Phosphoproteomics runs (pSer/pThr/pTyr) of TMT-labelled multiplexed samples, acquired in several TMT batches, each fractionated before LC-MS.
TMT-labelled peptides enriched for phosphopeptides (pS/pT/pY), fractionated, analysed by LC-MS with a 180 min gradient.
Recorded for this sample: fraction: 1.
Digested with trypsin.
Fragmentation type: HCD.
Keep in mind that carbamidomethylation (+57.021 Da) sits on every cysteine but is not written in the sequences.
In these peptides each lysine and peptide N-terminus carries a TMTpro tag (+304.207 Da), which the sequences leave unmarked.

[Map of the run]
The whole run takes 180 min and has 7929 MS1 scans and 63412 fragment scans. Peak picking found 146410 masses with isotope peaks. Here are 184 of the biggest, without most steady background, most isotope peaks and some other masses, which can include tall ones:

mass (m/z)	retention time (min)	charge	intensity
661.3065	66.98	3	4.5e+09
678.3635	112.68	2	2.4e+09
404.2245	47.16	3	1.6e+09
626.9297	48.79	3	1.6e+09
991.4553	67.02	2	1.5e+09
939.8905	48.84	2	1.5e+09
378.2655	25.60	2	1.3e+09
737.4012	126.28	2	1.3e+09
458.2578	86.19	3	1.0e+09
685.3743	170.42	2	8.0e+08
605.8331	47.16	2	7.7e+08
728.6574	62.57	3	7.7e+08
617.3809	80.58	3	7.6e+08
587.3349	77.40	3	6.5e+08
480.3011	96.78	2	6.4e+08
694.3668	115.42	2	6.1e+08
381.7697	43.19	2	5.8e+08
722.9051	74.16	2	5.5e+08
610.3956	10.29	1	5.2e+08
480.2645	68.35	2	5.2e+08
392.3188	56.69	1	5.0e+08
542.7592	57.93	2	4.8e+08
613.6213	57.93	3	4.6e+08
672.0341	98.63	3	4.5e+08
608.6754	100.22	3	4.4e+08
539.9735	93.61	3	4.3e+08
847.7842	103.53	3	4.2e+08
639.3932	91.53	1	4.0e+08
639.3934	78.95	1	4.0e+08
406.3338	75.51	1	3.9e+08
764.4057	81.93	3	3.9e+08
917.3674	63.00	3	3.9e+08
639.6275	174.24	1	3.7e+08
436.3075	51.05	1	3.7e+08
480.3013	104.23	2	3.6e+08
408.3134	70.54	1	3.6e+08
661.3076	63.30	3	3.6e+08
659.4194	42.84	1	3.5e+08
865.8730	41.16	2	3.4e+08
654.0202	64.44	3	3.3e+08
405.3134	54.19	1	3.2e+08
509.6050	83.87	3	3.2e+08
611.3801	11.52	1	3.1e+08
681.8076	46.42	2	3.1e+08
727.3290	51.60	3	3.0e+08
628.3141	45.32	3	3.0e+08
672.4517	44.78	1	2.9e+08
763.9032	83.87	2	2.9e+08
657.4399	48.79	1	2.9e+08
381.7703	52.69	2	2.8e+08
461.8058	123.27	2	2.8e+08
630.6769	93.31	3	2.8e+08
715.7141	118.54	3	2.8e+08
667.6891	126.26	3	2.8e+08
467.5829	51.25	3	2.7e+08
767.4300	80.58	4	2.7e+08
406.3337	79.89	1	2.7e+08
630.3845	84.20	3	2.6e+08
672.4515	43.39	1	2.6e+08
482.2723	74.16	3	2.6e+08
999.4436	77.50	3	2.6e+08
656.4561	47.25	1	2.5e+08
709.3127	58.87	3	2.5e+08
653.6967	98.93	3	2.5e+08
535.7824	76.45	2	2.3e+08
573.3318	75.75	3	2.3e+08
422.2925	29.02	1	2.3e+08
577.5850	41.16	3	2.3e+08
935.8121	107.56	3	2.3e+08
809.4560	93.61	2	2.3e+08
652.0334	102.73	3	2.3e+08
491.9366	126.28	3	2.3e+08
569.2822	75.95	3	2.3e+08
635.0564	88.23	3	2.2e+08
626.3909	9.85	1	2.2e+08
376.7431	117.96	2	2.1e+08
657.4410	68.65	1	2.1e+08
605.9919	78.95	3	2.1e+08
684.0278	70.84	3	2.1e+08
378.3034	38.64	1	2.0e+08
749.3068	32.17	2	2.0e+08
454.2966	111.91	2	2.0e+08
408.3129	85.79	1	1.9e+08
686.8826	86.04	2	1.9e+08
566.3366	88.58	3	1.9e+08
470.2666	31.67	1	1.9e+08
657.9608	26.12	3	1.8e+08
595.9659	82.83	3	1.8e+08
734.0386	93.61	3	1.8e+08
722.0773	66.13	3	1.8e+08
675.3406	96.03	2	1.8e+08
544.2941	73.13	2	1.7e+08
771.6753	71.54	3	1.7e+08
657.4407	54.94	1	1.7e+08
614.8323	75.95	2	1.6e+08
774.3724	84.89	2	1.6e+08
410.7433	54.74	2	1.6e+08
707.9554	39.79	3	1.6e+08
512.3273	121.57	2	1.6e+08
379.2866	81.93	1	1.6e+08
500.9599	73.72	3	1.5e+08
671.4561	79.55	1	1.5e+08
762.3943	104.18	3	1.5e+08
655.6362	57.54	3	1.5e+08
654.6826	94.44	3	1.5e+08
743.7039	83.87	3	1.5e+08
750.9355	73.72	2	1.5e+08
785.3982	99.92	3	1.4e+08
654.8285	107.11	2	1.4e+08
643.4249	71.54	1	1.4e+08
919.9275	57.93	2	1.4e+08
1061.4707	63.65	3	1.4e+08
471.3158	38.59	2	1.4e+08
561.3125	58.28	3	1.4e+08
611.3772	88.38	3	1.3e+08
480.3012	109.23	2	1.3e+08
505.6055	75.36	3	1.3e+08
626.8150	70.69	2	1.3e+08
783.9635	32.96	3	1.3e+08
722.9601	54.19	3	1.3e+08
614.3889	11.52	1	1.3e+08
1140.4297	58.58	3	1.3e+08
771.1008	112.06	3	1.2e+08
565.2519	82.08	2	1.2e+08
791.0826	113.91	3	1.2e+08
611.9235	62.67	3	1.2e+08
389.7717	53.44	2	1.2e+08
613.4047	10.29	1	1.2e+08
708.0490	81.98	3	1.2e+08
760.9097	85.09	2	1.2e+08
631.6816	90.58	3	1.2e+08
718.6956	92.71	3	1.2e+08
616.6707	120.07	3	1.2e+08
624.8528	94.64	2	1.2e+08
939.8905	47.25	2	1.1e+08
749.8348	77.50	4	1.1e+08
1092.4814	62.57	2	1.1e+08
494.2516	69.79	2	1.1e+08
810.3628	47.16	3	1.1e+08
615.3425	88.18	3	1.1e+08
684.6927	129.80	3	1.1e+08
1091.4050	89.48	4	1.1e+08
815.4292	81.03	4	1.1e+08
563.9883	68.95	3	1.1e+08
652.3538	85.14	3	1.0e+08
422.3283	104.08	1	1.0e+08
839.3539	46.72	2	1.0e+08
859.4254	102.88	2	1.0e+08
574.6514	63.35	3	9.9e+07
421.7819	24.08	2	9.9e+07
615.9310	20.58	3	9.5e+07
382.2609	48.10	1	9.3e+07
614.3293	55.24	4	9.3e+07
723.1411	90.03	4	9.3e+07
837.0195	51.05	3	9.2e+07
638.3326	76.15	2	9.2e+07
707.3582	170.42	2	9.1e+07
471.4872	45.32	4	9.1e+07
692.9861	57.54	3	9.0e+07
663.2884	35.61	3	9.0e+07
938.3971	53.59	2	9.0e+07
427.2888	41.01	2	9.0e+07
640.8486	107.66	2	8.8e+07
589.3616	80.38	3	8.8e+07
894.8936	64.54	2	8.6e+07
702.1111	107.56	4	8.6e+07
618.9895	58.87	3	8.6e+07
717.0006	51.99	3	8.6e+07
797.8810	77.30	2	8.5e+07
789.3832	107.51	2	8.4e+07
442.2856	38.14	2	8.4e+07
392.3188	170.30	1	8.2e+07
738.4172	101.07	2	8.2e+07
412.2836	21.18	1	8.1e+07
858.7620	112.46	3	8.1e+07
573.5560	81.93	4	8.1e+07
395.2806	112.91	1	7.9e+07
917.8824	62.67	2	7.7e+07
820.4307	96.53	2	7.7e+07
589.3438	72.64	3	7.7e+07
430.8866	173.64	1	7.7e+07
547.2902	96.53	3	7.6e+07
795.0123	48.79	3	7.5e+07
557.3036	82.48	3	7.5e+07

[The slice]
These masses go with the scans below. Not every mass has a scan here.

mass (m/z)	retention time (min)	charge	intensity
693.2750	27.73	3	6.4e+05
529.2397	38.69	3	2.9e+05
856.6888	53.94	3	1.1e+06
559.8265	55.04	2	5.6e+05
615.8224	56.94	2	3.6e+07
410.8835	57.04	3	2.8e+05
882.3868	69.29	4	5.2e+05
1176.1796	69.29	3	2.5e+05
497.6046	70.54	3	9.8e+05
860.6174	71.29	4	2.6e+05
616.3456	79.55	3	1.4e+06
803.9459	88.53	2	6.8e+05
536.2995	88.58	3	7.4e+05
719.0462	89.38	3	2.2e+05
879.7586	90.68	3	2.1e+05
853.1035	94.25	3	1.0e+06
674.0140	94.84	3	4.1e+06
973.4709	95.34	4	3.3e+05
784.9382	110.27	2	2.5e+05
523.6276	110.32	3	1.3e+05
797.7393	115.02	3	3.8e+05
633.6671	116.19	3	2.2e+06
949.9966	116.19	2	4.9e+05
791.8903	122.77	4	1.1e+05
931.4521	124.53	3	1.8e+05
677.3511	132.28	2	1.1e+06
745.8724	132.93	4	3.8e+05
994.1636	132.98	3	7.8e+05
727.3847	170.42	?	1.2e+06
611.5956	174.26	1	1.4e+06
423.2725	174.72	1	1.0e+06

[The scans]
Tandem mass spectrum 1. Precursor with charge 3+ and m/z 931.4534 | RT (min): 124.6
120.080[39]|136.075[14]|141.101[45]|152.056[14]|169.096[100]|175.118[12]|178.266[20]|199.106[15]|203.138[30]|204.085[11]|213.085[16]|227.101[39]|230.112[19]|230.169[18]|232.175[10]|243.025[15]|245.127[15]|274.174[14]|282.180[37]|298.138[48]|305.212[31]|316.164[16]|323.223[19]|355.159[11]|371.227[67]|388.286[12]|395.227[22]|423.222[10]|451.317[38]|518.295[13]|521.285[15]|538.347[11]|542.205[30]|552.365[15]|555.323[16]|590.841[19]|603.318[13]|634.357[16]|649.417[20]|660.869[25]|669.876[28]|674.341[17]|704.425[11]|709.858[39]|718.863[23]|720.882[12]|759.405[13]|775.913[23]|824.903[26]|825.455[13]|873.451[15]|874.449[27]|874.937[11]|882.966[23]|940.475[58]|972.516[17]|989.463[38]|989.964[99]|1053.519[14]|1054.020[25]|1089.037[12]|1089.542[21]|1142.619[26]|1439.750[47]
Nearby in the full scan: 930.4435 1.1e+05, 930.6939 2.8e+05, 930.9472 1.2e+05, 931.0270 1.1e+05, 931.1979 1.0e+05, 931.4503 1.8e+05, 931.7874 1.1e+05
Sequence: TDKSS[Phospho]ASAPDVDDPEAFPALA
Chance of being right: 0.55
Also possible: TDKS[Phospho]SASAPDVDDPEAFPALA, probability 0.40
The fragments leave the site open.
Ion assignments under the best match: 203.138 is y2 +LA | 274.174 is y3 +A | 371.227 is y4 +P | 518.295 is y5 +F | 521.285 is b2 +TD | 718.863 is b8++ | 824.903 is b10++ +PD | 989.463 is b13++ +VDD | 555.323 is b5-H3PO4++ | 590.841 is b6-H3PO4++ | 634.357 is b7-H3PO4++ | 674.341 is b7-H2O++ | 669.876 is b8-H3PO4++ | 709.858 is b8-H2O++ | 775.913 is b10-H3PO4++ | 825.455 is b11-H3PO4++ | 882.966 is b12-H3PO4++ | 940.475 is b13-H3PO4++ | 1053.519 is b15-H3PO4++ | 1089.037 is b16-H3PO4++ | 230.112 is internal ASA | 282.180 is internal PAL | 298.138 is internal PEA | 316.164 is internal AFP | 542.205 is internal PDVDD | 120.080 is immonium F | 305.212 is cleaved tag | 1054.020 is b15-H3PO4++ M+1 | 1089.542 is b16-H3PO4++ M+1

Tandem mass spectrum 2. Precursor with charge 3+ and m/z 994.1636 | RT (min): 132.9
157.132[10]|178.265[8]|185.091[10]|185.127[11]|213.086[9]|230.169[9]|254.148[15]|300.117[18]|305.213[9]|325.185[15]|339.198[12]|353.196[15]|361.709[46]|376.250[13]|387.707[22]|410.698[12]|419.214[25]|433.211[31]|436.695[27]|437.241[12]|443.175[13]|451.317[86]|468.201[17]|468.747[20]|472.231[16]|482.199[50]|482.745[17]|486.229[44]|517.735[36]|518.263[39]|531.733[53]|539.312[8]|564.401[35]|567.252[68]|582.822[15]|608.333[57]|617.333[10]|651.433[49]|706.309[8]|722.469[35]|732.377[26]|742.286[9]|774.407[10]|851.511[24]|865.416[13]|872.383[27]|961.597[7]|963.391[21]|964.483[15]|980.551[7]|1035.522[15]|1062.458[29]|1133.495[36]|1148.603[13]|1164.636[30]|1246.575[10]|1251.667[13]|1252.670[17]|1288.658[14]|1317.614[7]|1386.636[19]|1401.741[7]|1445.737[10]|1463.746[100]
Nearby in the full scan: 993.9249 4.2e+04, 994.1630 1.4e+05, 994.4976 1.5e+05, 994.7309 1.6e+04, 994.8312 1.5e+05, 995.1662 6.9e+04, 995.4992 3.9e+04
Sequence: AYS[Phospho]PCVALASIPDSPSEEASIK
Chance of being right: 0.99
Ion assignments: 451.317 is y1 +K | 564.401 is y2 +I | 651.433 is y3 +S | 722.469 is y4 +A | 851.511 is y5 +E | 980.551 is y6 +E | 1164.636 is y8 +PS | 582.822 is y8++ | 1251.667 is y9 +S | 1463.746 is y11 +PD | 732.377 is y11++ | 376.250 is b1 +A | 539.312 is b2 +Y | 706.309 is b3 +S[Phospho] | 963.391 is b5 +PC | 1062.458 is b6 +V | 1133.495 is b7 +A | 1246.575 is b8 +L | 1317.614 is b9 +A | 617.333 is y9-H2O++ | 1445.737 is y11-H2O | 608.333 is b3-H3PO4 | 865.416 is b5-H3PO4 | 964.483 is b6-H3PO4 | 1035.522 is b7-H3PO4 | 1148.603 is b8-H3PO4 | 1386.636 is b10-H2O | 157.132 is internal AL-CO | 185.091 is internal SP | 185.127 is internal AL | 213.086 is internal PD | 300.117 is internal PDS | 443.175 is internal PSEE | 305.213 is cleaved tag | 1252.670 is y9 M+1

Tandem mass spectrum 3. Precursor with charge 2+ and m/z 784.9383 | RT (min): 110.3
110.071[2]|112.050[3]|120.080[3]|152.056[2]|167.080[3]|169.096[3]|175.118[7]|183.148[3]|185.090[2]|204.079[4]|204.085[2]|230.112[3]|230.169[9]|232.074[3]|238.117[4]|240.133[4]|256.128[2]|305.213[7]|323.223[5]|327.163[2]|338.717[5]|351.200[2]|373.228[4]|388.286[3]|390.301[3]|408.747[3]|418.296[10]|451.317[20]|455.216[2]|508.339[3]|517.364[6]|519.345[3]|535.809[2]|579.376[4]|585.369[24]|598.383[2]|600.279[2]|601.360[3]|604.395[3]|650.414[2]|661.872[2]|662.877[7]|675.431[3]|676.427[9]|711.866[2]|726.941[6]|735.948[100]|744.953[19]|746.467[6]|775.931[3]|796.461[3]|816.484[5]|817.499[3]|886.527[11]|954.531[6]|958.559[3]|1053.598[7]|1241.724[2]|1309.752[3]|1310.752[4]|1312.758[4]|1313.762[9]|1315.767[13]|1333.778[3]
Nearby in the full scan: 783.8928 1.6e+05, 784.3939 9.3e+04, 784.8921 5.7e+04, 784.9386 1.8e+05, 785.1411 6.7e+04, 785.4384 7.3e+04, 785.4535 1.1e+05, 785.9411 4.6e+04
Sequence: LVSAAAS[Phospho]PSLIR
Chance of being right: 0.99
Ion assignments: 175.118 is y1 +R | 585.369 is y5 | 418.296 is b1 +L | 517.364 is b2 +V | 604.395 is b3 +S | 675.431 is b4 +A | 746.467 is b5 +A | 817.499 is b6 +A | 796.461 is y8-H3PO4 | 954.531 is y10-H3PO4 | 1053.598 is y11-H3PO4 | 886.527 is b7-H3PO4 | 390.301 is a1 | 735.948 is p-H3PO4++ | 775.931 is p-H2O++ | 167.080 is internal PS-H2O | 185.090 is internal PS | 230.112 is internal SAA | 305.213 is cleaved tag

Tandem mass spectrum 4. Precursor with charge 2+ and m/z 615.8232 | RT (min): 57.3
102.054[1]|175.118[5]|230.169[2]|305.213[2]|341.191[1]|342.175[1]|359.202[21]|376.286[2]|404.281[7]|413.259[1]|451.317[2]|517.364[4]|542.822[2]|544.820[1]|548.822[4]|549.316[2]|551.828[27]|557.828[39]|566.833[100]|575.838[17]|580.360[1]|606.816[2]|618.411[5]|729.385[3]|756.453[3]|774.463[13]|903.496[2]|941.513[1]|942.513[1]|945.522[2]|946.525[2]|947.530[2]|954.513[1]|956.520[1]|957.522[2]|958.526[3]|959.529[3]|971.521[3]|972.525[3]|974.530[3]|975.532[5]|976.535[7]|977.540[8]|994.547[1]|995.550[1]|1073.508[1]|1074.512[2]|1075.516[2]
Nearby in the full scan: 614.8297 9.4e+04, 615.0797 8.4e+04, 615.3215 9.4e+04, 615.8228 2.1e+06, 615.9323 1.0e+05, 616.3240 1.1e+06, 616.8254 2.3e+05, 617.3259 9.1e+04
Sequence: VLTSS[Phospho]PSR
Chance of being right: 0.90
Also possible: VLTS[Phospho]SPSR, probability 0.05
The fragments leave the site open.
Ion assignments under the best match: 175.118 is y1 +R | 359.202 is y3 +PS | 404.281 is b1 +V | 517.364 is b2 +L | 618.411 is b3 +T | 341.191 is y3-H2O | 342.175 is y3-NH3 | 729.385 is y7-H3PO4 | 774.463 is b5-H3PO4 | 376.286 is a1 | 566.833 is p-H3PO4++ | 606.816 is p-H2O++ | 305.213 is cleaved tag

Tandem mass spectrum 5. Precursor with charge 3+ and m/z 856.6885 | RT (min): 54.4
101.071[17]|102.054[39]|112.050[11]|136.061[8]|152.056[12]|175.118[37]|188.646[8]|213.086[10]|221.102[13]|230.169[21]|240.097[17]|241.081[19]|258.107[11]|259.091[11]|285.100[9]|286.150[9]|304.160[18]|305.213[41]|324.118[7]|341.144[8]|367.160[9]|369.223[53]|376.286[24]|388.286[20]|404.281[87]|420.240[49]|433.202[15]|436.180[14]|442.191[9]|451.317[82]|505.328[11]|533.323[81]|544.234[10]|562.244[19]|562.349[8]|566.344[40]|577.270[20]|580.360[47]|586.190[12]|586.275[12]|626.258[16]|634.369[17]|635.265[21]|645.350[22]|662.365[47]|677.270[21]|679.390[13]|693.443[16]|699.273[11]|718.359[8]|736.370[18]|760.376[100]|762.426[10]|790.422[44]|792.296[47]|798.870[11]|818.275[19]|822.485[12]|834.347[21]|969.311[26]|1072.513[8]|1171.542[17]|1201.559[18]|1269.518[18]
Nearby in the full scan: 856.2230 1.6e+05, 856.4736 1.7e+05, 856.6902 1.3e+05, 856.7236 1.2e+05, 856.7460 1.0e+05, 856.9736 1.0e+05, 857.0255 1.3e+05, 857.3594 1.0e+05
Sequence: DPQDPSQEPGPDS[Phospho]PGGSS[Phospho]PPR
Chance of being right: 0.75
Also possible: DPQDPSQEPGPDS[Phospho]PGGS[Phospho]SPPR, probability 0.10
The fragments leave the site open.
Ion assignments under the best match: 175.118 is y1 +R | 369.223 is y3 +PP | 834.347 is y8 | 420.240 is b1 +D | 645.350 is b3 +PQ | 760.376 is b4 +D | 1072.513 is b7 +PSQ | 1201.559 is b8 +E | 736.370 is y8-H3PO4 | 1269.518 is y13-H3PO4 | 635.265 is y13-H3PO4++ | 341.144 is internal PQD | 367.160 is internal PGPD | 442.191 is internal PSQE | 101.071 is immonium Q | 102.054 is immonium E | 305.213 is cleaved tag

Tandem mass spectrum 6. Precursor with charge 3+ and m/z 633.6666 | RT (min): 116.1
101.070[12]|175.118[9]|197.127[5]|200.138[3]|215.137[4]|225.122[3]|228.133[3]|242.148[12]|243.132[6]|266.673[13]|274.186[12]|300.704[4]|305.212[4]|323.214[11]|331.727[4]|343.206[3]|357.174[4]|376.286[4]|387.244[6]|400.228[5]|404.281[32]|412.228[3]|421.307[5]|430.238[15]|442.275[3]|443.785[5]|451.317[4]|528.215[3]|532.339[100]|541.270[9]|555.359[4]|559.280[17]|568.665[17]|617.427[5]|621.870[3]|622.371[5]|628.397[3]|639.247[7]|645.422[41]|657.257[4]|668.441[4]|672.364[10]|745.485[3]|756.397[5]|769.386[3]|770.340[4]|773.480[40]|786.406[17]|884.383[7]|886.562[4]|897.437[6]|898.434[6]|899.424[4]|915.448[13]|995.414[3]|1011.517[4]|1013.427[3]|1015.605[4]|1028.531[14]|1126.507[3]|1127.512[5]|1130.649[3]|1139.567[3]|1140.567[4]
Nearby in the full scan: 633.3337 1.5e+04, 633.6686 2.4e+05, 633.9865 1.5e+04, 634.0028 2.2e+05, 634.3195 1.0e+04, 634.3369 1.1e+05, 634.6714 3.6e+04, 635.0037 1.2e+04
Sequence: VQIQLENLESS[Phospho]VR
Chance of being right: 0.90
Also possible: VQIQLENLES[Phospho]SVR, probability 0.05
The fragments leave the site open.
Ion assignments under the best match: 175.118 is y1 +R | 274.186 is y2 +V | 528.215 is y4 +SS[Phospho] | 657.257 is y5 +E | 770.340 is y6 +L | 884.383 is y7 +N | 1013.427 is y8 +E | 1126.507 is y9 +L | 404.281 is b1 +V | 532.339 is b2 +Q | 645.422 is b3 +I | 773.480 is b4 +Q | 886.562 is b5 +L | 1015.605 is b6 +E | 343.206 is y3-H3PO4 | 430.238 is y4-H3PO4 | 559.280 is y5-H3PO4 | 639.247 is y5-H2O | 672.364 is y6-H3PO4 | 786.406 is y7-H3PO4 | 915.448 is y8-H3PO4 | 995.414 is y8-H2O | 1028.531 is y9-H3PO4 | 628.397 is b3-NH3 | 376.286 is a1 | 617.427 is a3 | 745.485 is a4 | 200.138 is internal NL-CO | 215.137 is internal LE-CO | 225.122 is internal LE-H2O | 228.133 is internal NL | 242.148 is internal QI | 243.132 is internal LE | 357.174 is internal LEN | 101.070 is immonium Q | 305.212 is cleaved tag | 1127.512 is y9 M+1

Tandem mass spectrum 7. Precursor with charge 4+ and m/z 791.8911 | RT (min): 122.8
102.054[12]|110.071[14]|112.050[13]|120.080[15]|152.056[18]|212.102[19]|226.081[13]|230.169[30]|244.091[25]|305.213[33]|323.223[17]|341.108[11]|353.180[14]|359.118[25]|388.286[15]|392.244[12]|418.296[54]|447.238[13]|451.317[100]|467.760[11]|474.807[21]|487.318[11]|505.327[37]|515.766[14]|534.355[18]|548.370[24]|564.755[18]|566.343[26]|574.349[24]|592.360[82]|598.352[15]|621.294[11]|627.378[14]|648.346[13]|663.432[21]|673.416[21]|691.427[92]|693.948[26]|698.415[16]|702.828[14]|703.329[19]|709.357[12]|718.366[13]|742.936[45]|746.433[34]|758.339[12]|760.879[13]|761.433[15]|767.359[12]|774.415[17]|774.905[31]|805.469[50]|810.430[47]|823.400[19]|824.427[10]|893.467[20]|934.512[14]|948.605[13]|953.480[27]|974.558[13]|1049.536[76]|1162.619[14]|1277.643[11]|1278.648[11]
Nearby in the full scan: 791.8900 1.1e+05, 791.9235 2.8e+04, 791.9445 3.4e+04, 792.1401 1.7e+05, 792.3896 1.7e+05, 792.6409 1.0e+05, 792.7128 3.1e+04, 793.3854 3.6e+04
Sequence: LSSVNEDLDNQLQYLHT[Phospho]PDM[Oxidation]K
Chance of being right: 0.99
Ion assignments: 451.317 is y1 +K | 598.352 is y2 +M[Oxidation] | 810.430 is y4 +PD | 564.755 is y6++ +HT[Phospho] | 621.294 is y7++ +L | 702.828 is y8++ +Y | 823.400 is y10++ +LQ | 418.296 is b1 +L | 505.327 is b2 +S | 592.360 is b3 +S | 691.427 is b4 +V | 805.469 is b5 +N | 934.512 is b6 +E | 1049.536 is b7 +D | 1162.619 is b8 +L | 1277.643 is b9 +D | 534.355 is y2-CH4SO | 746.433 is y4-CH4SO | 893.467 is y5-H3PO4 | 447.238 is y5-H3PO4++ | 515.766 is y6-H3PO4++ | 758.339 is y9-NH3++ | 774.415 is y10-H3PO4++ | 487.318 is b2-H2O | 574.349 is b3-H2O | 673.416 is b4-H2O | 663.432 is a4 | 226.081 is internal NE-H2O | 244.091 is internal NE | 341.108 is internal NED-H2O | 359.118 is internal NED | 102.054 is immonium E | 110.071 is immonium H | 305.213 is cleaved tag | 703.329 is y8++ M+1 | 1278.648 is b9 M+1

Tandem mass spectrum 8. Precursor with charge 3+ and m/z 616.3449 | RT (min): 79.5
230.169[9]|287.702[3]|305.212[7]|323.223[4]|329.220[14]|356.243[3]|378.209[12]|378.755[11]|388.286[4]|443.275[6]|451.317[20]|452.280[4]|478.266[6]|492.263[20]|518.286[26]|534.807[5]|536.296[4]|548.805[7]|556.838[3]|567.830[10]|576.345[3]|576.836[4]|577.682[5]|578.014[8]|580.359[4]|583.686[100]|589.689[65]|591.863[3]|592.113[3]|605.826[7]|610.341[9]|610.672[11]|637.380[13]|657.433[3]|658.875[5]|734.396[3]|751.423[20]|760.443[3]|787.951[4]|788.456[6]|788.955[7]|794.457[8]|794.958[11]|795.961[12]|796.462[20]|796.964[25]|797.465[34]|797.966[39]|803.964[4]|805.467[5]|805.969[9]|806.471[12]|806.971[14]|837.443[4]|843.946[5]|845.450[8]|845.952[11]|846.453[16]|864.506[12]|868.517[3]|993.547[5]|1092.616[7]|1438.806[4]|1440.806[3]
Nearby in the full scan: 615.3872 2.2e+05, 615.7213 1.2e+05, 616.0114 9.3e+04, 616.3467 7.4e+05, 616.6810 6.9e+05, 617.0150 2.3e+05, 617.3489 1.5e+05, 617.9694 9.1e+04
Sequence: IRT[Phospho]VEINGEK
Chance of being right: 0.99
Ion assignments: 451.317 is y1 +K | 580.359 is y2 +E | 637.380 is y3 +G | 751.423 is y4 +N | 864.506 is y5 +I | 993.547 is y6 +E | 1092.616 is y7 +V | 287.702 is b2++ +IR | 378.209 is b3++ +T[Phospho] | 492.263 is b5++ +VE | 548.805 is b6++ +I | 605.826 is b7++ +N | 734.396 is y4-NH3 | 657.433 is b3-H3PO4 | 329.220 is b3-H3PO4++ | 837.443 is b4-NH3 | 378.755 is b4-H3PO4++ | 443.275 is b5-H3PO4++ | 556.838 is b7-H3PO4++ | 583.686 is p-H3PO4+++ | 610.341 is p-H2O+++ | 610.672 is p-NH3+++ | 305.212 is cleaved tag

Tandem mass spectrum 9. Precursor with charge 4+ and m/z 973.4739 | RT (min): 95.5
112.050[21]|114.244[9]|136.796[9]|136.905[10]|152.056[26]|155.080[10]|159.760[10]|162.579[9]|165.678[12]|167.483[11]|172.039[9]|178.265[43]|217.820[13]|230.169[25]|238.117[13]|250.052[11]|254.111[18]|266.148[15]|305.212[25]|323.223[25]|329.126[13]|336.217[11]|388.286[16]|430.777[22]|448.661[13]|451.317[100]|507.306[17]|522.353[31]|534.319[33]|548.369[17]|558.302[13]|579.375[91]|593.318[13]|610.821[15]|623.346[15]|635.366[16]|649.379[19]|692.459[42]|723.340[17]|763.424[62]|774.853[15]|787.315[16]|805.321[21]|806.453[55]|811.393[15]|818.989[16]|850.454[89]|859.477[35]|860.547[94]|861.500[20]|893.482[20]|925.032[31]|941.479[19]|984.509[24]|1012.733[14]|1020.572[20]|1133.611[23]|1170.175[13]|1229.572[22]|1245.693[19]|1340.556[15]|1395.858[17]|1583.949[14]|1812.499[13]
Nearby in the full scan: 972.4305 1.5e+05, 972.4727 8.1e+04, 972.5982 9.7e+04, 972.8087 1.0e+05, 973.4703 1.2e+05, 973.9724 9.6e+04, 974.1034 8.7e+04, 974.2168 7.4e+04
Sequence: SAATQSPSVSSSSSGAEPSALGGGGGS[Phospho]PGACPALGAK
Chance of being right: 0.45
Also possible: SAATQSPSVSSSSSGAEPS[Phospho]ALGGGGGSPGACPALGAK, probability 0.15; SAATQSPSVSSSS[Phospho]SGAEPSALGGGGGSPGACPALGAK, probability 0.05; SAATQSPSVSSSSS[Phospho]GAEPSALGGGGGSPGACPALGAK, probability 0.05
The fragments leave the site open.
Ion assignments under the best match: 451.317 is y1 +K | 522.353 is y2 +A | 579.375 is y3 +G | 692.459 is y4 +L | 860.547 is y6 +PA | 430.777 is y6++ | 1020.572 is y7 +C | 1245.693 is y10 +PGA | 623.346 is y10++ | 534.319 is b3 +SAA | 635.366 is b4 +T | 763.424 is b5 +Q | 850.454 is b6 +S | 1133.611 is b9 +PSV | 984.509 is y20-H3PO4++ | 155.080 is internal PG | 329.126 is internal ACP | 305.212 is cleaved tag

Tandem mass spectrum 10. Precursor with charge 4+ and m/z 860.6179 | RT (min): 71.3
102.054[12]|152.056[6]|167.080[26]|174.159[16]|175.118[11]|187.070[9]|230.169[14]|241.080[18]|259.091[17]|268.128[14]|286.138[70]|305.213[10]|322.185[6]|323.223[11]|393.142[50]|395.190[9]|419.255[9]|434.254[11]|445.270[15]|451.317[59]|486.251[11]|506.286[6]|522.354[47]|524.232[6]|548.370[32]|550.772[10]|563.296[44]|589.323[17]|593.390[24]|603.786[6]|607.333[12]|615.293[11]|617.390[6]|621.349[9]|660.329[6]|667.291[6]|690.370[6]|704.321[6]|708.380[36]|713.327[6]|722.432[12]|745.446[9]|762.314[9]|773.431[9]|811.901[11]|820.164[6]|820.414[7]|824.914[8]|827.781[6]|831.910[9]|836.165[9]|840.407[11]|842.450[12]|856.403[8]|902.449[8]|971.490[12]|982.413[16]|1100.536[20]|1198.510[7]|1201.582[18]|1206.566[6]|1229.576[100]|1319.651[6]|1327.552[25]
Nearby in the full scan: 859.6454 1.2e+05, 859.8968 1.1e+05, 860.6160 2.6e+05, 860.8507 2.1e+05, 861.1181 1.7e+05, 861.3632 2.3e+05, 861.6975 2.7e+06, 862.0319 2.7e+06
Sequence: NSTPS[Phospho]EPDS[Phospho]GQGPPAEEEEGEEEAAK
Chance of being right: 0.45
Also possible: NST[Phospho]PSEPDS[Phospho]GQGPPAEEEEGEEEAAK, probability 0.20; NST[Phospho]PS[Phospho]EPDSGQGPPAEEEEGEEEAAK, probability 0.15
The fragments leave the site open.
Ion assignments under the best match: 451.317 is y1 +K | 522.354 is y2 +A | 593.390 is y3 +A | 722.432 is y4 +E | 419.255 is b1 +N | 506.286 is b2 +S | 607.333 is b3 +T | 704.321 is y10-NH3++ | 589.323 is b3-H2O | 902.449 is b6-H3PO4 | 982.413 is b6-H2O | 268.128 is internal STP-H2O | 286.138 is internal STP | 395.190 is internal PPAE | 524.232 is internal PPAEE | 102.054 is immonium E | 305.213 is cleaved tag

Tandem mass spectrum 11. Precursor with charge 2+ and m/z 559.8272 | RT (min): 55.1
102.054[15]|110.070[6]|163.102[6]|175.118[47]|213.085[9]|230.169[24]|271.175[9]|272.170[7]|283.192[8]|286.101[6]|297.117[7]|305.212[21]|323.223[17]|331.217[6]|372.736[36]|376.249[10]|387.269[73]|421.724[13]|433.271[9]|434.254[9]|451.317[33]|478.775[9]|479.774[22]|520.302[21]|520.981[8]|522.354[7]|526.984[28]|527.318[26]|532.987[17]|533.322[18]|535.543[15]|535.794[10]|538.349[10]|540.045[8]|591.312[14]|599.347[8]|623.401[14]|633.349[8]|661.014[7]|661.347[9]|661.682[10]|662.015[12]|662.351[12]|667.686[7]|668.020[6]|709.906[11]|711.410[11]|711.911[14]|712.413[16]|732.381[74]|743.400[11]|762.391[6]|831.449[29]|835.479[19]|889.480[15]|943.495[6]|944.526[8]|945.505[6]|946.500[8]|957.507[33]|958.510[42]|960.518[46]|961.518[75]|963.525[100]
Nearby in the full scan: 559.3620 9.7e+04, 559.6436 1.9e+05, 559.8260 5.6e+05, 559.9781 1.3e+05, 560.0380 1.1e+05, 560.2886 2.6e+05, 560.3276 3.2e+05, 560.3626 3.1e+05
Sequence: AGSPDVLR
Chance of being right: 0.95
Ion assignments: 175.118 is y1 +R | 387.269 is y3 +VL | 599.347 is y5 +PD | 743.400 is y7 +GS | 376.249 is b1 +A | 433.271 is b2 +G | 520.302 is b3 +S | 732.381 is b5 +PD | 831.449 is b6 +V | 944.526 is b7 +L | 271.175 is y2-NH3 | 305.212 is cleaved tag

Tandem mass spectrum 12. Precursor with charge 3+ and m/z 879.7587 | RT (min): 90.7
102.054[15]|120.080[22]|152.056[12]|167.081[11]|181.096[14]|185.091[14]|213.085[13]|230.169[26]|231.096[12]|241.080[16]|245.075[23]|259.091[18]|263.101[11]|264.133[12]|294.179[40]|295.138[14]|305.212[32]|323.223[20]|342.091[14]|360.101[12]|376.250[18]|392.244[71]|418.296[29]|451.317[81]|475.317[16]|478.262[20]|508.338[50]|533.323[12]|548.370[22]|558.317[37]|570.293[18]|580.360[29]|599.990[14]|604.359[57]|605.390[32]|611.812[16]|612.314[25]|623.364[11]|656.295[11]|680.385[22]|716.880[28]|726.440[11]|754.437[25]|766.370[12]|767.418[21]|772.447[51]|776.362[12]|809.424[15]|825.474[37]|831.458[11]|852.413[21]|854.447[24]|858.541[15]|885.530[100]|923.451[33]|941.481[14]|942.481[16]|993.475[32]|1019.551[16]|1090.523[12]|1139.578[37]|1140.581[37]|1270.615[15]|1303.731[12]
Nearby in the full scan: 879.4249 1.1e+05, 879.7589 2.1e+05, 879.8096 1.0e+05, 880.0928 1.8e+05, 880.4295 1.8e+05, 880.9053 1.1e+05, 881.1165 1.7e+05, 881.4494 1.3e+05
Sequence: SPS[Phospho]PVAPSPLT[Phospho]PTSSSGDGK
Chance of being right: 0.70
Also possible: SPS[Phospho]PVAPS[Phospho]PLTPTSSSGDGK, probability 0.25
The fragments leave the site open.
Ion assignments under the best match: 451.317 is y1 +K | 508.338 is y2 +G | 623.364 is y3 +D | 680.385 is y4 +G | 767.418 is y5 +S | 854.447 is y6 +S | 941.481 is y7 +S | 1139.578 is y9 +PT | 570.293 is y9++ | 392.244 is b1 +S | 656.295 is b3 +PS[Phospho] | 852.413 is b5 +PV | 923.451 is b6 +A | 611.812 is y10-H3PO4++ | 716.880 is y12-H3PO4++ | 558.317 is b3-H3PO4 | 754.437 is b5-H3PO4 | 825.474 is b6-H3PO4 | 305.212 is cleaved tag | 942.481 is y7 M+1 | 1140.581 is y9 M+1

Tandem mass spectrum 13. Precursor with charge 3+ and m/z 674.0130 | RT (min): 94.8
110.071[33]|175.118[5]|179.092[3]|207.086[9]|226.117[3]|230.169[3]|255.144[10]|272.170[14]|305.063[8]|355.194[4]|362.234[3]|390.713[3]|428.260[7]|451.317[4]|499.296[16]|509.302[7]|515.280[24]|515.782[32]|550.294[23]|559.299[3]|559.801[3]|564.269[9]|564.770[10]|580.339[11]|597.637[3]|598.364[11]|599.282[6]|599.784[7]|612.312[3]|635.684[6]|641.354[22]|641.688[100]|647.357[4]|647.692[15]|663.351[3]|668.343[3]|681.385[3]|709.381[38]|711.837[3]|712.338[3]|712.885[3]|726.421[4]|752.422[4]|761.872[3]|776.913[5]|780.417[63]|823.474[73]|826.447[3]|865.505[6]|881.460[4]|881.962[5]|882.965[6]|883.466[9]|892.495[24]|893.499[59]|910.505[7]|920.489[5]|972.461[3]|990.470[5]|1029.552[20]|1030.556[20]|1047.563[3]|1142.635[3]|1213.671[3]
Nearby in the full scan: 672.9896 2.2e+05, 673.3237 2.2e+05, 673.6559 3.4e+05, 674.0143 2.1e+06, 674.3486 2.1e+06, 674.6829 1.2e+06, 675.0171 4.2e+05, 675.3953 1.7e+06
Sequence: GFAEAIHS[Phospho]PQVAGVPR
Chance of being right: 0.99
Ion assignments: 175.118 is y1 +R | 272.170 is y2 +P | 428.260 is y4 +GV | 499.296 is y5 +A | 598.364 is y6 +V | 726.421 is y7 +Q | 823.474 is y8 +P | 990.470 is y9 +S[Phospho] | 564.269 is y10++ +H | 362.234 is b1 +G | 509.302 is b2 +F | 580.339 is b3 +A | 709.381 is b4 +E | 780.417 is b5 +A | 893.499 is b6 +I | 1030.556 is b7 +H | 515.782 is b7++ | 599.282 is b8++ +S[Phospho] | 711.837 is b10++ +PQ | 255.144 is y2-NH3 | 892.495 is y9-H3PO4 | 972.461 is y9-H2O | 1029.552 is y10-H3PO4 | 515.280 is y10-H3PO4++ | 1142.635 is y11-H3PO4 | 1213.671 is y12-H3PO4 | 712.338 is y13-NH3++ | 550.294 is b8-H3PO4++ | 681.385 is a4 | 752.422 is a5 | 865.505 is a6 | 641.354 is p-H3PO4+++ | 668.343 is p-NH3+++ | 226.117 is internal PQ | 305.063 is internal HS[Phospho] | 110.071 is immonium H | 564.770 is y10++ M+1 | 599.784 is b8++ M+1

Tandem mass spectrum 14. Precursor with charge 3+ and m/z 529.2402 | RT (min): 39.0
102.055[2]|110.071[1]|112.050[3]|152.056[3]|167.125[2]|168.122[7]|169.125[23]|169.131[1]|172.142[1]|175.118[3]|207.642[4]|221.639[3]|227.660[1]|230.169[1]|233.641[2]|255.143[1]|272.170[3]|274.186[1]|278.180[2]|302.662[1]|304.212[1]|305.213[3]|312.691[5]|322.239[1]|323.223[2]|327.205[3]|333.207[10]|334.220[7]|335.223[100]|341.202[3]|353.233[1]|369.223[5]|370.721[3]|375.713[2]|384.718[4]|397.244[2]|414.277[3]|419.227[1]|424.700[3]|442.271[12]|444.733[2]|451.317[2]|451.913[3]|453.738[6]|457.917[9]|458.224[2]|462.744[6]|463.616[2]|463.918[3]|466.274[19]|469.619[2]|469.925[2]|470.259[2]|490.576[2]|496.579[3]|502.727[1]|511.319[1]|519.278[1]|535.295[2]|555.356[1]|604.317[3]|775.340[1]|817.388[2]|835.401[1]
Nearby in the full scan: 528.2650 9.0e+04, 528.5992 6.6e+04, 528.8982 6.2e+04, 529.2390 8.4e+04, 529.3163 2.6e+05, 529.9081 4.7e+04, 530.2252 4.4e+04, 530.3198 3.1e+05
Sequence: HLS[Phospho]GSSS[Phospho]PPPR
Chance of being right: 0.80
Also possible: HLS[Phospho]GS[Phospho]SSPPPR, probability 0.10; HLS[Phospho]GSS[Phospho]SPPPR, probability 0.05
The fragments leave the site open.
Ion assignments under the best match: 175.118 is y1 +R | 272.170 is y2 +P | 369.223 is y3 +P | 466.274 is y4 +P | 233.641 is y4++ | 442.271 is b1 +H | 221.639 is b1++ | 555.356 is b2 +L | 278.180 is b2++ | 255.143 is y2-NH3 | 535.295 is y5-H3PO4 | 312.691 is b3-H3PO4++ | 341.202 is b4-H3PO4++ | 384.718 is b5-H3PO4++ | 424.700 is b5-H2O++ | 414.277 is a1 | 496.579 is p-H3PO4+++ | 110.071 is immonium H | 305.213 is cleaved tag

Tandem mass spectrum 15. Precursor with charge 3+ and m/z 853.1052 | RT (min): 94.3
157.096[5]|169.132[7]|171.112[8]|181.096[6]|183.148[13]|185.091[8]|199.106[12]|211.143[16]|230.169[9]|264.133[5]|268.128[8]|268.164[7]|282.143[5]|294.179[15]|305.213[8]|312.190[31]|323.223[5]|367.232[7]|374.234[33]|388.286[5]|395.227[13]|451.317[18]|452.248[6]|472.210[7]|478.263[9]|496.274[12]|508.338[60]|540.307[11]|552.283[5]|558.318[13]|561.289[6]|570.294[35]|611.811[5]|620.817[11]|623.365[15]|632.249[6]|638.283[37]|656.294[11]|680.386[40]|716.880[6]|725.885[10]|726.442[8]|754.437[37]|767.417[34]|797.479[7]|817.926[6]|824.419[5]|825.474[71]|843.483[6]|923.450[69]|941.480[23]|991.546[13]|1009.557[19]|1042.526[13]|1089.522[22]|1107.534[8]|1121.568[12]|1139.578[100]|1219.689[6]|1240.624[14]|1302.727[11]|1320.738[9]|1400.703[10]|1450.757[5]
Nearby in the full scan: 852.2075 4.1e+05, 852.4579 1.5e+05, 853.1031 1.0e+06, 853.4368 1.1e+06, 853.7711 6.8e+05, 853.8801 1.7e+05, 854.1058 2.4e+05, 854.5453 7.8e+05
Sequence: S[Phospho]PSPVAPSPLTPTSSSGDGK
Chance of being right: 0.99
Ion assignments: 451.317 is y1 +K | 508.338 is y2 +G | 623.365 is y3 +D | 312.190 is y3++ | 680.386 is y4 +G | 767.417 is y5 +S | 941.480 is y7 +SS | 1042.526 is y8 +T | 1139.578 is y9 +P | 570.294 is y9++ | 1240.624 is y10 +T | 620.817 is y10++ | 1450.757 is y12 +PL | 725.885 is y12++ | 817.926 is y14++ +PS | 472.210 is b1 +S[Phospho] | 656.294 is b3 +PS | 923.450 is b6 +PVA | 1107.534 is b8 +PS | 1121.568 is y9-H2O | 561.289 is y9-H2O++ | 611.811 is y10-H2O++ | 716.880 is y12-H2O++ | 558.318 is b3-H3PO4 | 638.283 is b3-H2O | 754.437 is b5-H3PO4 | 825.474 is b6-H3PO4 | 1009.557 is b8-H3PO4 | 1089.522 is b8-H2O | 1219.689 is b10-H3PO4 | 1320.738 is b11-H3PO4 | 1400.703 is b11-H2O | 157.096 is internal PS-CO | 171.112 is internal VA | 181.096 is internal TP-H2O | 183.148 is internal PL-CO | 185.091 is internal PS | 199.106 is internal TP | 211.143 is internal PL | 264.133 is internal PSP-H2O | 268.164 is internal PVA | 282.143 is internal PSP | 395.227 is internal PSPL | 452.248 is internal PSPVA | 496.274 is internal PSPLT | 305.213 is cleaved tag

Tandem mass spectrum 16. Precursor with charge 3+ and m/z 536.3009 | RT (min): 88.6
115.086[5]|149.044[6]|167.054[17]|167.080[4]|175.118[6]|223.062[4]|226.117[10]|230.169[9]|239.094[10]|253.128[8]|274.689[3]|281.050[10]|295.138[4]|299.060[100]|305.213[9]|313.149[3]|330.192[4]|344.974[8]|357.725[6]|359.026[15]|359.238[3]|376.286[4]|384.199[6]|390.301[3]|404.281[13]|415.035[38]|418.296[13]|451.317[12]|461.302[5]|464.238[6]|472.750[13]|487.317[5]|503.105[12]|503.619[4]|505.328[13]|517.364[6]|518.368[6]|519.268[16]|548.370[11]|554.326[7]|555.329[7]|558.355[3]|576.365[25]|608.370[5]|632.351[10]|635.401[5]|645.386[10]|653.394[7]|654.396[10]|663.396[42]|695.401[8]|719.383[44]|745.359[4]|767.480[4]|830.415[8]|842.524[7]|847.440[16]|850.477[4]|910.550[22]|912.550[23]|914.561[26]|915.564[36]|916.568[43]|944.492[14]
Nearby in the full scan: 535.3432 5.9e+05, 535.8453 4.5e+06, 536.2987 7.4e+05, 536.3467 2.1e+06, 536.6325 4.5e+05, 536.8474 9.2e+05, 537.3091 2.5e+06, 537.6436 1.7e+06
Sequence: VTASPQSLCALR
Chance of being right: 0.99
Ion assignments: 175.118 is y1 +R | 359.238 is y3 +AL | 519.268 is y4 +C | 632.351 is y5 +L | 719.383 is y6 +S | 847.440 is y7 +Q | 944.492 is y8 +P | 472.750 is y8++ | 404.281 is b1 +V | 505.328 is b2 +T | 576.365 is b3 +A | 663.396 is b4 +S | 830.415 is y7-NH3 | 464.238 is y8-NH3++ | 487.317 is b2-H2O | 558.355 is b3-H2O | 645.386 is b4-H2O | 376.286 is a1 | 548.370 is a3 | 635.401 is a4 | 295.138 is internal SPQ-H2O | 313.149 is internal SPQ | 305.213 is cleaved tag

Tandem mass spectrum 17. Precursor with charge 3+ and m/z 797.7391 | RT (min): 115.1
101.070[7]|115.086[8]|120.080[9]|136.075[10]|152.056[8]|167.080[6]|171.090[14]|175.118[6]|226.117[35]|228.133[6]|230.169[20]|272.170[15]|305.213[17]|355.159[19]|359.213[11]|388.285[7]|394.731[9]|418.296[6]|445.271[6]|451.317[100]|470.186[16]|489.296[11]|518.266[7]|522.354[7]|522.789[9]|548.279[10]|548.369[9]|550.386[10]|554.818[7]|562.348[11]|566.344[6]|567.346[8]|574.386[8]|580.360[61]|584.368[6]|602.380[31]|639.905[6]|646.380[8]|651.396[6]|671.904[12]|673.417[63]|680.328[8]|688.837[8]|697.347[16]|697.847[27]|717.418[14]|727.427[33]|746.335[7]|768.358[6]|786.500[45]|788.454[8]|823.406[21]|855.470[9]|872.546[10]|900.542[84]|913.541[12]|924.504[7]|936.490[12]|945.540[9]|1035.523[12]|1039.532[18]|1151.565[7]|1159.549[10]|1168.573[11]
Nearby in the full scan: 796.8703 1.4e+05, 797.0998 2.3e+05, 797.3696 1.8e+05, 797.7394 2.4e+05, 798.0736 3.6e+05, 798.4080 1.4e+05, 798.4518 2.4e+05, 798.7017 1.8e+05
Sequence: PSLALNPQEDS[Phospho]QFEK
Chance of being right: 0.99
Ion assignments: 451.317 is y1 +K | 580.360 is y2 +E | 727.427 is y3 +F | 746.335 is y9++ | 489.296 is b2 +PS | 602.380 is b3 +L | 673.417 is b4 +A | 786.500 is b5 +L | 900.542 is b6 +N | 562.348 is y2-H2O | 924.504 is y5-H3PO4 | 1039.532 is y6-H3PO4 | 1168.573 is y7-H3PO4 | 697.347 is y9-H3PO4++ | 584.368 is b3-H2O | 574.386 is a3 | 872.546 is a6 | 226.117 is internal PQ | 228.133 is internal LN | 355.159 is internal PQE | 470.186 is internal PQED | 101.070 is immonium Q | 120.080 is immonium F | 305.213 is cleaved tag

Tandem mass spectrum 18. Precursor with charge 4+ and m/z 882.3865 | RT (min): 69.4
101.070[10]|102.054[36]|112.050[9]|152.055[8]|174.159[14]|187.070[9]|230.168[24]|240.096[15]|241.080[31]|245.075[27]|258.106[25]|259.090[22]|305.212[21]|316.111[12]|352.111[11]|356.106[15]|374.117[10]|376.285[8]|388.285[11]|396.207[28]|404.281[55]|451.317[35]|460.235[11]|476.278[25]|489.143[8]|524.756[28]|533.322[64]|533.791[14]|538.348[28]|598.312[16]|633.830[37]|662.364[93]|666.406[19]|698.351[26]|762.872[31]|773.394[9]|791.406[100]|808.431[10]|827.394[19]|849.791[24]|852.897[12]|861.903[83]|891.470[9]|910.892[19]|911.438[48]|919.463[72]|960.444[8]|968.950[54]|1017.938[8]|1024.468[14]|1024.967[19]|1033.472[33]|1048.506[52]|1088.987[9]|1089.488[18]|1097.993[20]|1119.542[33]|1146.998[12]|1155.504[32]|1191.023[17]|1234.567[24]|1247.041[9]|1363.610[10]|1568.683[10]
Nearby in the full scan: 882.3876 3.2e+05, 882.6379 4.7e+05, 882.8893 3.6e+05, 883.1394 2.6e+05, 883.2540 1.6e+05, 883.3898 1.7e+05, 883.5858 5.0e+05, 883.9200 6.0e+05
Sequence: VEEEQEADEEDVS[Phospho]EEEAEDREGASK
Chance of being right: 0.99
Ion assignments: 451.317 is y1 +K | 538.348 is y2 +S | 666.406 is y4 +GA | 476.278 is y6++ +RE | 533.791 is y7++ +D | 598.312 is y8++ +E | 633.830 is y9++ +A | 698.351 is y10++ +E | 762.872 is y11++ +E | 827.394 is y12++ +E | 910.892 is y13++ +S[Phospho] | 1017.938 is y15++ +DV | 404.281 is b1 +V | 533.322 is b2 +E | 662.364 is b3 +E | 791.406 is b4 +E | 919.463 is b5 +Q | 1048.506 is b6 +E | 1119.542 is b7 +A | 1234.567 is b8 +D | 1363.610 is b9 +E | 861.903 is y13-H3PO4++ | 911.438 is y14-H3PO4++ | 968.950 is y15-H3PO4++ | 1033.472 is y16-H3PO4++ | 1097.993 is y17-H3PO4++ | 1155.504 is y18-H3PO4++ | 1191.023 is y19-H3PO4++ | 773.394 is b4-H2O | 376.285 is a1 | 891.470 is a5 | 187.070 is internal AD | 240.096 is internal EQ-H2O | 241.080 is internal EE-H2O | 245.075 is internal DE | 258.106 is internal EQ | 259.090 is internal EE | 316.111 is internal EAD | 356.106 is internal DEE-H2O | 374.117 is internal DEE | 489.143 is internal DEED | 101.070 is immonium Q | 102.054 is immonium E | 305.212 is cleaved tag

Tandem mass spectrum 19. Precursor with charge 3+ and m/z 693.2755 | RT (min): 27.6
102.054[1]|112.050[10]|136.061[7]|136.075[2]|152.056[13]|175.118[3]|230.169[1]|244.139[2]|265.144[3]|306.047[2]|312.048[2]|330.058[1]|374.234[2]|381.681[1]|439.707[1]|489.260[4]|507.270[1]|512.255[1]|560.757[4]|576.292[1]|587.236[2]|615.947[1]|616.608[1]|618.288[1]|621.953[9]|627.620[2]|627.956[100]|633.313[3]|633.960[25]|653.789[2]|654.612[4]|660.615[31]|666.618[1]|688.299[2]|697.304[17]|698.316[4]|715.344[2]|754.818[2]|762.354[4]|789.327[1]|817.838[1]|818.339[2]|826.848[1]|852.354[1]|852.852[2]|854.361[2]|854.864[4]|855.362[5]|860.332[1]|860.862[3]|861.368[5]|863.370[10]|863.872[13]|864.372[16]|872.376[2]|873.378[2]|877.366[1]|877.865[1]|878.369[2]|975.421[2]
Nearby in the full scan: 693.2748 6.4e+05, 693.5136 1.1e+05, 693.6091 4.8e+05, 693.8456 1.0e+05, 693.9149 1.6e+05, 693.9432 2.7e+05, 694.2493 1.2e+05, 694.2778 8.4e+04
Sequence: S[Phospho]DSGEQNYGERES[Phospho]R
Chance of being right: 0.90
Also possible: SDS[Phospho]GEQNYGERES[Phospho]R, probability 0.05
The fragments leave the site open.
Ion assignments under the best match: 175.118 is y1 +R | 587.236 is b2 +S[Phospho]D | 860.332 is b5 +SGE | 244.139 is y2-H3PO4 | 265.144 is y4-H3PO4++ | 715.344 is y6-H3PO4 | 439.707 is y7-H3PO4++ | 560.757 is y9-H3PO4++ | 653.789 is y11-H3PO4++ | 697.304 is y12-H3PO4++ | 754.818 is y13-H3PO4++ | 489.260 is b2-H3PO4 | 576.292 is b3-H3PO4 | 633.313 is b4-H3PO4 | 762.354 is b5-H3PO4 | 660.615 is p-H3PO4+++ | 102.054 is immonium E | 136.075 is immonium Y

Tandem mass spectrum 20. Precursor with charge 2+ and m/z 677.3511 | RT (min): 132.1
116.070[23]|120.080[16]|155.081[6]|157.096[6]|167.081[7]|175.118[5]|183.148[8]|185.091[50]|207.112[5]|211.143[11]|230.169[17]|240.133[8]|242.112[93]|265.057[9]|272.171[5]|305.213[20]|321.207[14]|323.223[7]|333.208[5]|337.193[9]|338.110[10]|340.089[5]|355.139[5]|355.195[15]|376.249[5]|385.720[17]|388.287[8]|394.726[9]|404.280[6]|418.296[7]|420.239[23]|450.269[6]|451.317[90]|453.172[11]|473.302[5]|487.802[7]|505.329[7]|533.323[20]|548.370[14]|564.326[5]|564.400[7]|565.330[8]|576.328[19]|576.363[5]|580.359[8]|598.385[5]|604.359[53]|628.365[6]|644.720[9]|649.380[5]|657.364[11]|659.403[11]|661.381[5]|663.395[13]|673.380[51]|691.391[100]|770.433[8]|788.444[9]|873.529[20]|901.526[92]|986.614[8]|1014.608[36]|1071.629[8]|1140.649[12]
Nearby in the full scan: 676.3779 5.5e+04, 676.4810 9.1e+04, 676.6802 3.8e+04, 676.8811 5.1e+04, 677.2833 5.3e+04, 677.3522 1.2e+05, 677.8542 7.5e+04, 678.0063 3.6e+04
Sequence: DLASPLLGS[Phospho]P
Chance of being right: 0.99
Ion assignments: 116.070 is y1 +P | 340.089 is y3 +GS[Phospho] | 453.172 is y4 +L | 420.239 is b1 +D | 533.323 is b2 +L | 604.359 is b3 +A | 691.391 is b4 +S | 788.444 is b5 +P | 901.526 is b6 +L | 1014.608 is b7 +L | 1071.629 is b8 +G | 185.091 is y2-H3PO4 | 265.057 is y2-H2O | 242.112 is y3-H3PO4 | 355.195 is y4-H3PO4 | 565.330 is y6-H3PO4 | 673.380 is b4-H2O | 770.433 is b5-H2O | 1140.649 is b9-H3PO4 | 505.329 is a2 | 576.363 is a3 | 663.395 is a4 | 873.529 is a6 | 986.614 is a7 | 628.365 is p-H3PO4++ | 183.148 is internal PL-CO | 211.143 is internal PL | 338.110 is internal LGS[Phospho] | 305.213 is cleaved tag

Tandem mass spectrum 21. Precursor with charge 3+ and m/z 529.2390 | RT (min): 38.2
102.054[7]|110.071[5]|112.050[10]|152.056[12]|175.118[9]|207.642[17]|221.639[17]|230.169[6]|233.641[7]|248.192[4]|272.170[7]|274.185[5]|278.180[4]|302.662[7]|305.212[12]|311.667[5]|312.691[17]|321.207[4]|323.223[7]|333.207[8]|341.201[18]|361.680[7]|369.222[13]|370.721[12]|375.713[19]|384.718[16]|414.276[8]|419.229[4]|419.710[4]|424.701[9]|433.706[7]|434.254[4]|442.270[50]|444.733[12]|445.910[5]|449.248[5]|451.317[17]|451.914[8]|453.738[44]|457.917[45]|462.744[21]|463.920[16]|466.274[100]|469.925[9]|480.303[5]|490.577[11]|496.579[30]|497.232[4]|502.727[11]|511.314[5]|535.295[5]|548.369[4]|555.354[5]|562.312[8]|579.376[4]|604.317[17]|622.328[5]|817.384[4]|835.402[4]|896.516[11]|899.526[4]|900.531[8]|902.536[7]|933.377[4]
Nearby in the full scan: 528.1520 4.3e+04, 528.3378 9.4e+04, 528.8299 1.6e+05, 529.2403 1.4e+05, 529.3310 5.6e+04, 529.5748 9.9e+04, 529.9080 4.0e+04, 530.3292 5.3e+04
Sequence: HLS[Phospho]GSSS[Phospho]PPPR
Chance of being right: 0.95
Ion assignments: 175.118 is y1 +R | 272.170 is y2 +P | 369.222 is y3 +P | 466.274 is y4 +P | 233.641 is y4++ | 442.270 is b1 +H | 221.639 is b1++ | 555.354 is b2 +L | 278.180 is b2++ | 361.680 is b3++ +S[Phospho] | 433.706 is b5++ +GS | 449.248 is y4-NH3 | 535.295 is y5-H3PO4 | 622.328 is y6-H3PO4 | 311.667 is y6-H3PO4++ | 933.377 is y9-H3PO4 | 312.691 is b3-H3PO4++ | 341.201 is b4-H3PO4++ | 384.718 is b5-H3PO4++ | 424.701 is b5-H2O++ | 414.276 is a1 | 496.579 is p-H3PO4+++ | 110.071 is immonium H | 305.212 is cleaved tag

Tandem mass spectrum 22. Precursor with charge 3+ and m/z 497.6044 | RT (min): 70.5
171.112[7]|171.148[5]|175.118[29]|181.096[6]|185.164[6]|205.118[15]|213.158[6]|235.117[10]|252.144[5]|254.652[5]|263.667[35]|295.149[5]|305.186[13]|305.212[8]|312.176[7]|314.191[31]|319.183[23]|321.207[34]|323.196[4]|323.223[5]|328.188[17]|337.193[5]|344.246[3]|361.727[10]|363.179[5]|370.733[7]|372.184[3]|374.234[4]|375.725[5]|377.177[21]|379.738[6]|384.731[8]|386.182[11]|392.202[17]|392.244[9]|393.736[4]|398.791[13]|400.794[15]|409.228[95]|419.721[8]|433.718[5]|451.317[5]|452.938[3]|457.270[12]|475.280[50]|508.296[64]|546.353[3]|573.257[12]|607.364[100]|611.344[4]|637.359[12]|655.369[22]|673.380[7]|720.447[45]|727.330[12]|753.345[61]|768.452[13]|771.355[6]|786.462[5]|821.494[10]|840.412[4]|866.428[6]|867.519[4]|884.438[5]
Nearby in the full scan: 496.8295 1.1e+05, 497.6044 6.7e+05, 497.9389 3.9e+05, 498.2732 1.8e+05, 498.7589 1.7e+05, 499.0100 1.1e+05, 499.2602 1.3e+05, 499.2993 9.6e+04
Sequence: ST[Phospho]PTLVVPHR
Chance of being right: 0.95
Ion assignments: 175.118 is y1 +R | 312.176 is y2 +H | 409.228 is y3 +P | 205.118 is y3++ | 508.296 is y4 +V | 254.652 is y4++ | 607.364 is y5 +V | 720.447 is y6 +L | 821.494 is y7 +T | 392.244 is b1 +S | 573.257 is b2 +T[Phospho] | 771.355 is b4 +PT | 884.438 is b5 +L | 295.149 is y2-NH3 | 392.202 is y3-NH3 | 475.280 is b2-H3PO4 | 673.380 is b4-H3PO4 | 753.345 is b4-H2O | 786.462 is b5-H3PO4 | 866.428 is b5-H2O | 185.164 is internal LV-CO | 213.158 is internal LV | 235.117 is internal PH | 305.212 is cleaved tag

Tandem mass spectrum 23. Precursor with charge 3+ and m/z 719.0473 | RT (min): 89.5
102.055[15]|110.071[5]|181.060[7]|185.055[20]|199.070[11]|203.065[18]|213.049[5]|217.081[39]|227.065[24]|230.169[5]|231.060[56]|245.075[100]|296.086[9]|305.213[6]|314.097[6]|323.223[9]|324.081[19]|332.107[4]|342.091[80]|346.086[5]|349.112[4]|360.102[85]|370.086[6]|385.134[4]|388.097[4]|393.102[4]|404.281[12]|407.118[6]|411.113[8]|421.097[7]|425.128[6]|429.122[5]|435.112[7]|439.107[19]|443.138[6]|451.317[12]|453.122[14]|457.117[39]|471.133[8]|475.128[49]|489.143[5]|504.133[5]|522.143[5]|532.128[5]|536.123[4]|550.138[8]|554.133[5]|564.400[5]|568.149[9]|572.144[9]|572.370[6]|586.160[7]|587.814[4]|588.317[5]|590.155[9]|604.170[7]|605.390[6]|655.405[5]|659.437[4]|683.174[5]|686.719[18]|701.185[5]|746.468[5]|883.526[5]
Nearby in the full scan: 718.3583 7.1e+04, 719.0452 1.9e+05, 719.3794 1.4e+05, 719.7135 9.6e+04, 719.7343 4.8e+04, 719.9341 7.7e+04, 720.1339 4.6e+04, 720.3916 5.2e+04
Sequence: LIQSHPES[Phospho]AEDLK
Chance of being right: 0.25
Ion assignments: 451.317 is y1 +K | 564.400 is y2 +L | 659.437 is b3 +LIQ | 746.468 is b4 +S | 883.526 is b5 +H | 587.814 is y8-H3PO4++ | 102.055 is immonium E | 110.071 is immonium H | 305.213 is cleaved tag | 588.317 is y8-H3PO4++ M+1

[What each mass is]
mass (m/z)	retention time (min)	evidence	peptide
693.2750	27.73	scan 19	S[Phospho]DSGEQNYGERES[Phospho]R (site uncertain)
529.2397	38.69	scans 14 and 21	HLS[Phospho]GSSS[Phospho]PPPR
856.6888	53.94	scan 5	DPQDPSQEPGPDS[Phospho]PGGSS[Phospho]PPR (site uncertain)
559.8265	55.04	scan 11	AGSPDVLR
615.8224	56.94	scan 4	VLTSS[Phospho]PSR (site uncertain)
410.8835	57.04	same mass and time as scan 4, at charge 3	VLTSS[Phospho]PSR (site uncertain)
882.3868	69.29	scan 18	VEEEQEADEEDVS[Phospho]EEEAEDREGASK
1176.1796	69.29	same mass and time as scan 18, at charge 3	VEEEQEADEEDVS[Phospho]EEEAEDREGASK
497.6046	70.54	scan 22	ST[Phospho]PTLVVPHR
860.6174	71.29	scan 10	NSTPS[Phospho]EPDS[Phospho]GQGPPAEEEEGEEEAAK (site uncertain)
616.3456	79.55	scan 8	IRT[Phospho]VEINGEK
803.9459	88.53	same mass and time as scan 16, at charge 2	VTASPQSLCALR
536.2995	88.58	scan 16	VTASPQSLCALR
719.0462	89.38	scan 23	LIQSHPES[Phospho]AEDLK (only a guess)
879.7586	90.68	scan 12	SPS[Phospho]PVAPSPLT[Phospho]PTSSSGDGK (site uncertain)
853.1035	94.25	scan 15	S[Phospho]PSPVAPSPLTPTSSSGDGK
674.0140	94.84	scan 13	GFAEAIHS[Phospho]PQVAGVPR
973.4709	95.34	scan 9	SAATQSPSVSSSSSGAEPSALGGGGGS[Phospho]PGACPALGAK (only a guess)
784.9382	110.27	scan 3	LVSAAAS[Phospho]PSLIR
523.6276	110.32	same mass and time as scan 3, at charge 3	LVSAAAS[Phospho]PSLIR
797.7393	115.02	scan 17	PSLALNPQEDS[Phospho]QFEK
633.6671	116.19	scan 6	VQIQLENLESS[Phospho]VR (site uncertain)
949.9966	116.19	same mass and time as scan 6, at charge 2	VQIQLENLESS[Phospho]VR (site uncertain)
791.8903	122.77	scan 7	LSSVNEDLDNQLQYLHT[Phospho]PDM[Oxidation]K
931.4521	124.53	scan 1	TDKSS[Phospho]ASAPDVDDPEAFPALA (site uncertain)
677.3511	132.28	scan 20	DLASPLLGS[Phospho]P
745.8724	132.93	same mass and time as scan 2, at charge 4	AYS[Phospho]PCVALASIPDSPSEEASIK
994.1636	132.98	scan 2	AYS[Phospho]PCVALASIPDSPSEEASIK
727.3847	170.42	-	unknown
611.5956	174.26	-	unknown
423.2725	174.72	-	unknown